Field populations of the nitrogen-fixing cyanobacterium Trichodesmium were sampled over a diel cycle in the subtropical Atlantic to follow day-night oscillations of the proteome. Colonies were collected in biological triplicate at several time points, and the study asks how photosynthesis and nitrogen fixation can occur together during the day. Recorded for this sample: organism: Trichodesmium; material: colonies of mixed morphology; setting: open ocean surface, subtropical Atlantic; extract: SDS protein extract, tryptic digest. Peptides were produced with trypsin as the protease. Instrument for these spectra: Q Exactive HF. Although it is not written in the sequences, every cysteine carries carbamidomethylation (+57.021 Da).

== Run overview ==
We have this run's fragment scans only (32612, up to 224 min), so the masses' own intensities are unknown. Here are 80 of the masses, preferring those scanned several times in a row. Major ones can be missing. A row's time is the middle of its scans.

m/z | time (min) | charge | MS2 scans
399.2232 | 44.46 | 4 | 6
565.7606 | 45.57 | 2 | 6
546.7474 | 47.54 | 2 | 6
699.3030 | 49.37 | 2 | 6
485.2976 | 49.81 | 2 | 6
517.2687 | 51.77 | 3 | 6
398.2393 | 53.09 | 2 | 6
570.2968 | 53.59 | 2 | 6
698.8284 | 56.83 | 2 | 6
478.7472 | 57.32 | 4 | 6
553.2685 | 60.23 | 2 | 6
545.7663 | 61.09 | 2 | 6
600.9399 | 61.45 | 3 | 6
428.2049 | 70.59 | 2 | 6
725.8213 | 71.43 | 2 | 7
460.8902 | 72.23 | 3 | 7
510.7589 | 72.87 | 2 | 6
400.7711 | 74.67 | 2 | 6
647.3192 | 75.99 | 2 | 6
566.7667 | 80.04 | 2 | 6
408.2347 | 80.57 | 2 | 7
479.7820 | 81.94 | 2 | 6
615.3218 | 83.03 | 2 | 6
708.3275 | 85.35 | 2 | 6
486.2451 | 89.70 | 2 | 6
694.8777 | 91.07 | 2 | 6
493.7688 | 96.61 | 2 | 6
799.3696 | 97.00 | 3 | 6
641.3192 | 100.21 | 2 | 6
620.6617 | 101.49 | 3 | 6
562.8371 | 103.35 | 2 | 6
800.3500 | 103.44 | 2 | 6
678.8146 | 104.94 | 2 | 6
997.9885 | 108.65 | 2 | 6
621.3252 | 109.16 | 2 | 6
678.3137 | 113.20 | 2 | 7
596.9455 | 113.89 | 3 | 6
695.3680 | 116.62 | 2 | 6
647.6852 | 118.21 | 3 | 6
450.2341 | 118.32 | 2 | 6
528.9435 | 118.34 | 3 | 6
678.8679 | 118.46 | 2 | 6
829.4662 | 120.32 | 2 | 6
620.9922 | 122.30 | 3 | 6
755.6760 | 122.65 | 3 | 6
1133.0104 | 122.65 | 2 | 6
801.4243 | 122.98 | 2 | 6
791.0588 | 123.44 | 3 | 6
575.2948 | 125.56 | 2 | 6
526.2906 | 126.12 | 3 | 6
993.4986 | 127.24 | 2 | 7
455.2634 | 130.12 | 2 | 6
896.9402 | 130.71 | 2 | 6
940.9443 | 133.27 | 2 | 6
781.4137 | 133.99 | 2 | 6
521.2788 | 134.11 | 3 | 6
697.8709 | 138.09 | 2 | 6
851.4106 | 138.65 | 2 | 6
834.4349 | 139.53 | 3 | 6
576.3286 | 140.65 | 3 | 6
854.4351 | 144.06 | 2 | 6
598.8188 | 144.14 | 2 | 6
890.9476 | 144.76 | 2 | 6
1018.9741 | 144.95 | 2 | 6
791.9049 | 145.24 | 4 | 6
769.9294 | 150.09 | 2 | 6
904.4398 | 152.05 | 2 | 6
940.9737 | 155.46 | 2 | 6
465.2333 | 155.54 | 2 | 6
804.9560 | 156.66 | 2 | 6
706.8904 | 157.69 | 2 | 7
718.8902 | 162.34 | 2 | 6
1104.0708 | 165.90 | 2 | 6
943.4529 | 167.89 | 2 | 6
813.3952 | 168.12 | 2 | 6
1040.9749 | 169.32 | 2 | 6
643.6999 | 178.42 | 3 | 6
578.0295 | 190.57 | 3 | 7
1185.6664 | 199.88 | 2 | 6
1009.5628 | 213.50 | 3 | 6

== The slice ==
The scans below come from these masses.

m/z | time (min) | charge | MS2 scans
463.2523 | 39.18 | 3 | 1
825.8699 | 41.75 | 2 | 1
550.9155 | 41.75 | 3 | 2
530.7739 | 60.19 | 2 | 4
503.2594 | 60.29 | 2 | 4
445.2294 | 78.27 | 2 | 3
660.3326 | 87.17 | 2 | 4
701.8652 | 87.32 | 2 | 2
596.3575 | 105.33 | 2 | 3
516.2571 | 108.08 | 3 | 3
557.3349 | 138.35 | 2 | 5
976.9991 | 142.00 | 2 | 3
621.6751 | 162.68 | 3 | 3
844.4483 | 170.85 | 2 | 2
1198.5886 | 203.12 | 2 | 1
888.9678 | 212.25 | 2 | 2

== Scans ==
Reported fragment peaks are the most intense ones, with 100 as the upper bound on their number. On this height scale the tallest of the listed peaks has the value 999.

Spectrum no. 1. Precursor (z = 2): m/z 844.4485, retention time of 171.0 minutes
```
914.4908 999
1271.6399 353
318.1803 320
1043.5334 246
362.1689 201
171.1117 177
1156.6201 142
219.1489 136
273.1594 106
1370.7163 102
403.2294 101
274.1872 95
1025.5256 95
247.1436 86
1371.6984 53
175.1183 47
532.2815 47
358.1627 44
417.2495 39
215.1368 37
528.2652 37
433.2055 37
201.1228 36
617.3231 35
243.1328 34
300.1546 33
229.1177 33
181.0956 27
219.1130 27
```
Fragment annotation: no assignments
Match: none found

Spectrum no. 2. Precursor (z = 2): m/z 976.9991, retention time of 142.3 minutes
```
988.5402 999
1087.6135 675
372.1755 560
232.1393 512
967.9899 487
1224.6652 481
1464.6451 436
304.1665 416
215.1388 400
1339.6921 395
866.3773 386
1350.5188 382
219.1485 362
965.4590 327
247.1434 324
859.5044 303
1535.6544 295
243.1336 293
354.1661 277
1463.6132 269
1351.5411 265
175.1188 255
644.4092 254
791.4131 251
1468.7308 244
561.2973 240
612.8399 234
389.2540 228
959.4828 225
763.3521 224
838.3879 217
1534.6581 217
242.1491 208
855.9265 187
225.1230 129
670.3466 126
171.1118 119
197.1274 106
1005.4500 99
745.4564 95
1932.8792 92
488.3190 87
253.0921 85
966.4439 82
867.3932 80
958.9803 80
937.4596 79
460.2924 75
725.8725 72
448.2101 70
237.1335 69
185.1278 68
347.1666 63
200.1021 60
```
Fragment annotation: y1 at 175.1188, a2 at 215.1388, b2-H2O at 225.1230, internal HV at 237.1335, b2 at 243.1336, internal DH at 253.0921, b3-H2O at 354.1661, b3 at 372.1755, y4 at 488.3190, y11^2 at 612.8399, y6 at 644.4092, y12^2 at 670.3466, y13-H2O^2 at 725.8725, y7 at 745.4564, y14^2 at 791.4131, a7 at 838.3879, y15^2 at 855.9265, y8 at 859.5044, b7 at 866.3773, a8 at 937.4596, b8 at 965.4590, precursor-H2O^2 at 967.9899, y9 at 988.5402, y10 at 1087.6135, y11 at 1224.6652, y12 at 1339.6921, y13 at 1468.7308
Match: EIELEDHVENTGVSLIR (almost certain, 99%)

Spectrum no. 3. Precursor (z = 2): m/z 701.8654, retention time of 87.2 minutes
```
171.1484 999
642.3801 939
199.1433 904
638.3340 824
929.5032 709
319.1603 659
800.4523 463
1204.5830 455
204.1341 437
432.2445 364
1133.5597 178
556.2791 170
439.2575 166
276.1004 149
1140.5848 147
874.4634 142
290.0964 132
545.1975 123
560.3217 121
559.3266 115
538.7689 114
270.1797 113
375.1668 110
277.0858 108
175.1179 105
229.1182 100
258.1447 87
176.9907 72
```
Fragment annotation: a2 at 171.1484, b2 at 199.1433, y2 at 204.1341, internal ID at 229.1182, b3 at 270.1797, internal AGM(ox) at 276.1004, internal M(ox)E at 277.0858, y3 at 319.1603, internal VAGM(ox) at 375.1668, y4 at 432.2445, internal PLID at 439.2575, y10^2 at 538.7689, y6 at 642.3801, y8 at 800.4523, y9 at 929.5032, y11 at 1133.5597, y12-CH4SO at 1140.5848, y12 at 1204.5830
Match: VVAGM(ox)EGTPLIDGK (almost certain, 99%)

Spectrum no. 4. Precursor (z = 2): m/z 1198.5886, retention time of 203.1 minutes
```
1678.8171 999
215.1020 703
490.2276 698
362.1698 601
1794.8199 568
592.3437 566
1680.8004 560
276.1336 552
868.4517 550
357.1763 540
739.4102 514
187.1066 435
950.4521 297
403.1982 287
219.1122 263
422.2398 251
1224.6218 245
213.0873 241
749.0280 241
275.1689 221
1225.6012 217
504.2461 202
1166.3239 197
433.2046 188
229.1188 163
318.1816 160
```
Fragment annotation: a2 at 187.1066, internal DP at 213.0873, b2 at 215.1020, internal FA at 219.1122, internal ID at 229.1188, y2 at 275.1689, internal FQ at 276.1336, internal VFA at 318.1816, internal EQV at 357.1763, b3 at 362.1698, y3 at 422.2398, b4 at 433.2046, b5 at 490.2276, internal QVEF at 504.2461, y5 at 592.3437, y6 at 739.4102, y7 at 868.4517, y10 at 1224.6218, y14 at 1678.8171
Match: DVFAGIDPDLEEQVEFGLFQK (almost certain, 99%)

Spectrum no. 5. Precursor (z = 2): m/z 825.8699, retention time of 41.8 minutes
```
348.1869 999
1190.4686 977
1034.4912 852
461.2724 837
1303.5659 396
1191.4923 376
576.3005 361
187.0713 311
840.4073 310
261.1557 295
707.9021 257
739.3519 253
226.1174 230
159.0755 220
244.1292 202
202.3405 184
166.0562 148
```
Fragment annotation: a2 at 159.0755, b2 at 187.0713, y2-NH3 at 244.1292, y2 at 261.1557, y3 at 348.1869, y4 at 461.2724, y5 at 576.3005, y6 at 739.3519, y7 at 840.4073, y9 at 1034.4912, b12 at 1190.4686, b13 at 1303.5659
Match: GESGGQTGHTYDISNK (almost certain, 99%)

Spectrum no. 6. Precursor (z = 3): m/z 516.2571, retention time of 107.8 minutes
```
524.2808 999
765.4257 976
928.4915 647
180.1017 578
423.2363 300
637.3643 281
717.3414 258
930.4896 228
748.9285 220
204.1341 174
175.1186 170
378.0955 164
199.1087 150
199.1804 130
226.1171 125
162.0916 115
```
Fragment annotation: y1 at 175.1186, internal M(ox)DD at 378.0955, y3 at 423.2363, y4 at 524.2808, y5 at 637.3643, y12^2 at 717.3414, y7 at 765.4257, y8 at 928.4915
Match: IM(ox)DDKYGALTFTR (almost certain, 99%)

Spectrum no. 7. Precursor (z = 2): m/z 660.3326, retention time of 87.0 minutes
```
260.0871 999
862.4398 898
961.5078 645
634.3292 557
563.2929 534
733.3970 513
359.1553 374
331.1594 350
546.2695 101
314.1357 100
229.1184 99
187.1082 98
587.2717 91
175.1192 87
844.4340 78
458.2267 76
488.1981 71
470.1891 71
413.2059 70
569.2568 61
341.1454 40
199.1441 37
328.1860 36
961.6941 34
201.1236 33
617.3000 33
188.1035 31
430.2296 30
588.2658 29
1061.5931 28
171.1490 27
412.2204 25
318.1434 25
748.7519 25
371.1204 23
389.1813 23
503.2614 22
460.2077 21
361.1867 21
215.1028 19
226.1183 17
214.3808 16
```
Fragment annotation: no assignments
Match: unknown

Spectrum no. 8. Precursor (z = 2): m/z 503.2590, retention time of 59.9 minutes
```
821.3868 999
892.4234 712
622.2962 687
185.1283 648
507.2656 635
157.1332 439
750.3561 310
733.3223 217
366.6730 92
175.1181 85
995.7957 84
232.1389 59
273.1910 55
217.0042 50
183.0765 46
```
Fragment annotation: a2 at 157.1332, y1 at 175.1181, b2 at 185.1283, y2 at 232.1389, y6-H2O^2 at 366.6730, y4 at 507.2656, y5 at 622.2962, y6-NH3 at 733.3223, y6 at 750.3561, y7 at 821.3868, y8 at 892.4234
Match: IAAQDFQGR (almost certain, 99%)

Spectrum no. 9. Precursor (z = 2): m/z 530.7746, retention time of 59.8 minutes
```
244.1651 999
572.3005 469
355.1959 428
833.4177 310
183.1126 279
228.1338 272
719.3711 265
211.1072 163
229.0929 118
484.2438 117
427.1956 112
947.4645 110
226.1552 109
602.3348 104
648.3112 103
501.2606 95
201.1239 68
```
Fragment annotation: b2-NH3 at 211.1072, y2-H2O at 226.1552, b2 at 228.1338, internal NN at 229.0929, y2 at 244.1651, y3-H2O at 355.1959, y4-NH3 at 484.2438, y4 at 501.2606, y5 at 572.3005, y6 at 719.3711, y7 at 833.4177, y8 at 947.4645
Match: LNNFAQEPK (almost certain, 99%)

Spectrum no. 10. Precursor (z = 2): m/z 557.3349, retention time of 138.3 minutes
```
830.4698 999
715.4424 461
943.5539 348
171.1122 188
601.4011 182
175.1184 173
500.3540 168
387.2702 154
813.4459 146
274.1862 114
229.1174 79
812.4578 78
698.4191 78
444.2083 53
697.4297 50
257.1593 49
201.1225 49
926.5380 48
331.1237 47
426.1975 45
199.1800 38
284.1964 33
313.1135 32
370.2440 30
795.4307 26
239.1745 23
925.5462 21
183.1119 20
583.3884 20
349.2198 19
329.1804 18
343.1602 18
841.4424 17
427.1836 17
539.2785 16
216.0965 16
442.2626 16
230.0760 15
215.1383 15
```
Fragment annotation: b2 at 171.1122, y1 at 175.1184, internal LD-CO at 201.1225, internal TN at 216.0965, internal LD at 229.1174, y2-NH3 at 257.1593, y2 at 274.1862, b3 at 284.1964, internal DTN-H2O at 313.1135, internal TNI at 329.1804, internal DTN at 331.1237, y6-H2O^2 at 349.2198, y3-NH3 at 370.2440, y3 at 387.2702, internal TNIL at 442.2626, internal LDTN at 444.2083, y4 at 500.3540, y6-H2O at 697.4297, y6-NH3 at 698.4191, y6 at 715.4424, y7-H2O at 812.4578, y7-NH3 at 813.4459, y7 at 830.4698, y8-H2O at 925.5462, y8 at 943.5539
Match: IGLDTNILVR (highly likely, 95%)

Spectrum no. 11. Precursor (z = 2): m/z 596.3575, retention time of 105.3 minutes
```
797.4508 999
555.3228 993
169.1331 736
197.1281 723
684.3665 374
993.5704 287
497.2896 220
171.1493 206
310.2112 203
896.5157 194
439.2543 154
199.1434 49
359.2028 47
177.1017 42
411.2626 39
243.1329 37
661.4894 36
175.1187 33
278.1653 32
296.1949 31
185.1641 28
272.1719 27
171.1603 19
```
Fragment annotation: internal VP-CO at 169.1331, a2 at 171.1493, y1 at 175.1187, internal VP at 197.1281, b2 at 199.1434, internal IE at 243.1329, y2 at 272.1719, y5^2 at 278.1653, b3 at 296.1949, internal PVI at 310.2112, y3 at 359.2028, internal PVIE at 439.2543, y9^2 at 497.2896, y5 at 555.3228, y6 at 684.3665, y7 at 797.4508, y8 at 896.5157, y9 at 993.5704
Match: VVPVIEPVSPR (almost certain, 99%)

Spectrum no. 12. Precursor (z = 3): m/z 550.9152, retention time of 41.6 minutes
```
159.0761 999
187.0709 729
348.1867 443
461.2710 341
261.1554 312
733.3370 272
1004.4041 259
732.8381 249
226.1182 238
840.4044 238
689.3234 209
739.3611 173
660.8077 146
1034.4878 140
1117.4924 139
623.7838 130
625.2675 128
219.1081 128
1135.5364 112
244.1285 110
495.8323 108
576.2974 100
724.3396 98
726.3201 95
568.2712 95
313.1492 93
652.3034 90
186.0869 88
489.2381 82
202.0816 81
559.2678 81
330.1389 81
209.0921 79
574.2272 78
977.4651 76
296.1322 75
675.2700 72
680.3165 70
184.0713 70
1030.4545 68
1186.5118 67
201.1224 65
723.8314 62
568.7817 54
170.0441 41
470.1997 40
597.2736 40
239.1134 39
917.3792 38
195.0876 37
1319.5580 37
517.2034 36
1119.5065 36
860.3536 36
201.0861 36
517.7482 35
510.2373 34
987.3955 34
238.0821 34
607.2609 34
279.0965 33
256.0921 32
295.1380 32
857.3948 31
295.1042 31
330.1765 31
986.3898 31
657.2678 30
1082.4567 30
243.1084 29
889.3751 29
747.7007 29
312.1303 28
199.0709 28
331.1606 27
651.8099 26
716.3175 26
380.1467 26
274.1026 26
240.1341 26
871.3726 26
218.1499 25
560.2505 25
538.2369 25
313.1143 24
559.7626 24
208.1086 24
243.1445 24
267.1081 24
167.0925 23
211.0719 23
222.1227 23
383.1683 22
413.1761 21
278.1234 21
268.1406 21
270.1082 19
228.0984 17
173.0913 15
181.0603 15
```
Same neutral mass as scan 5, at another charge and at about the same time. The peaks in common include scan 5's b2, y2, y3, y4, y5, y6, y7 and y9.
Fragment annotation: a2 at 159.0761, internal GH-CO at 167.0925, internal SN-H2O at 184.0713, internal GQ at 186.0869, b2 at 187.0709, internal GH at 195.0876, internal IS at 201.1224, internal SN at 202.0816, internal HT at 239.1134, internal GGQ at 243.1084, y2-H2O at 243.1445, y2-NH3 at 244.1285, b3-H2O at 256.0921, y2 at 261.1554, b3 at 274.1026, internal TGH-H2O at 278.1234, internal YD at 279.0965, internal TGH at 296.1322, b4-H2O at 313.1143, internal SGGQ at 330.1389, y3-H2O at 330.1765, y3-NH3 at 331.1606, y3 at 348.1867, internal TYD at 380.1467, y4 at 461.2710, y8^2 at 489.2381, internal HTYD at 517.2034, y9^2 at 517.7482, y5-NH3 at 559.2678, y10-NH3^2 at 559.7626, y10^2 at 568.2712, y5 at 576.2974, y11-NH3^2 at 623.7838, y12-H2O^2 at 651.8099, y12-NH3^2 at 652.3034, y12^2 at 660.8077, y13-H2O^2 at 680.3165, y13^2 at 689.3234, y14-H2O^2 at 723.8314, y14-H2O^2 isotope at 724.3396, y14^2 at 732.8381, y14^2 isotope at 733.3370, y6 at 739.3611, y7 at 840.4044, y8 at 977.4651, y9 at 1034.4878, y10 at 1135.5364
Match: GESGGQTGHTYDISNK (almost certain, 99%)

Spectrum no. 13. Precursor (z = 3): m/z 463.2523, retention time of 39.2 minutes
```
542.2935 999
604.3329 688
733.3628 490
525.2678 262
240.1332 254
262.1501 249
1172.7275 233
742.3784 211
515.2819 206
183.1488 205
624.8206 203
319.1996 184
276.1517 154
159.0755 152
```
Fragment annotation: y2 at 276.1517, y4-H2O at 515.2819, b5-NH3 at 525.2678, b5 at 542.2935, y5 at 604.3329, y6 at 733.3628
Match: KAVENLEAEKEK (highly likely, 90%)

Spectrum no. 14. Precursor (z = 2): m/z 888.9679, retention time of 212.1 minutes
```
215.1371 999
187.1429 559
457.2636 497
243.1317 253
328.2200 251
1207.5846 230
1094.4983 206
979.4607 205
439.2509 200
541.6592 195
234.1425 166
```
Fragment annotation: a2 at 187.1429, b2 at 215.1371, y2 at 234.1425, internal LE at 243.1317, b3 at 328.2200, b4-H2O at 439.2509, b4 at 457.2636, y9 at 979.4607, y10 at 1094.4983, y11 at 1207.5846
Match: TLLEIIDAVM(ox)ADIESK (highly likely, 90%)

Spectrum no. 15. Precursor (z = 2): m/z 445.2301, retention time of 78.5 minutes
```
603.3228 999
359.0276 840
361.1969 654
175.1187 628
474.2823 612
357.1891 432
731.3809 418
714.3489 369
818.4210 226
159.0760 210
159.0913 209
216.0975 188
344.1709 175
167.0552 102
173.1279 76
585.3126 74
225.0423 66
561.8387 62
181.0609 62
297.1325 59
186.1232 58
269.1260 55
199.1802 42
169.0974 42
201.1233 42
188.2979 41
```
Fragment annotation: b2 at 159.0760, imm(W) at 159.0913, y1 at 175.1187, internal SQ at 216.0975, b3-H2O at 269.1260, y2-NH3 at 344.1709, y5-H2O^2 at 357.1891, y2 at 361.1969, y3 at 474.2823, y4-H2O at 585.3126, y4 at 603.3228, y5-NH3 at 714.3489, y5 at 731.3809, y6 at 818.4210
Match: ASQELWR (almost certain, 98%)

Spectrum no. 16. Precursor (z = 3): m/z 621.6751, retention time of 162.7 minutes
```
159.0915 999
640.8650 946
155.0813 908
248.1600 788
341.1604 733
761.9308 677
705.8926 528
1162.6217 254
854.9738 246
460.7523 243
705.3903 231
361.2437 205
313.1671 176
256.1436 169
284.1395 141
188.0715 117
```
Fragment annotation: no assignments
Match: not identified

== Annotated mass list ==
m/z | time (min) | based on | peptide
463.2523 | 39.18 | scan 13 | KAVENLEAEKEK
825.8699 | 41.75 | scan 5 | GESGGQTGHTYDISNK
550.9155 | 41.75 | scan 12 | GESGGQTGHTYDISNK
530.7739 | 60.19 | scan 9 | LNNFAQEPK
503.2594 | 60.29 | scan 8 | IAAQDFQGR
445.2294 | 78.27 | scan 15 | ASQELWR
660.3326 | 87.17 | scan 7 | unlabelled
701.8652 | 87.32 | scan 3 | VVAGM(ox)EGTPLIDGK
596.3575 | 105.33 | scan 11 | VVPVIEPVSPR
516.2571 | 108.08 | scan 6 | IM(ox)DDKYGALTFTR
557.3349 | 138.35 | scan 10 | IGLDTNILVR
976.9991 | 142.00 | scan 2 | EIELEDHVENTGVSLIR
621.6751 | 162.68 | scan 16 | unlabelled
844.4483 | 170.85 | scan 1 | unlabelled
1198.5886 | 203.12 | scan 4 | DVFAGIDPDLEEQVEFGLFQK
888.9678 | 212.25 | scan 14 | TLLEIIDAVM(ox)ADIESK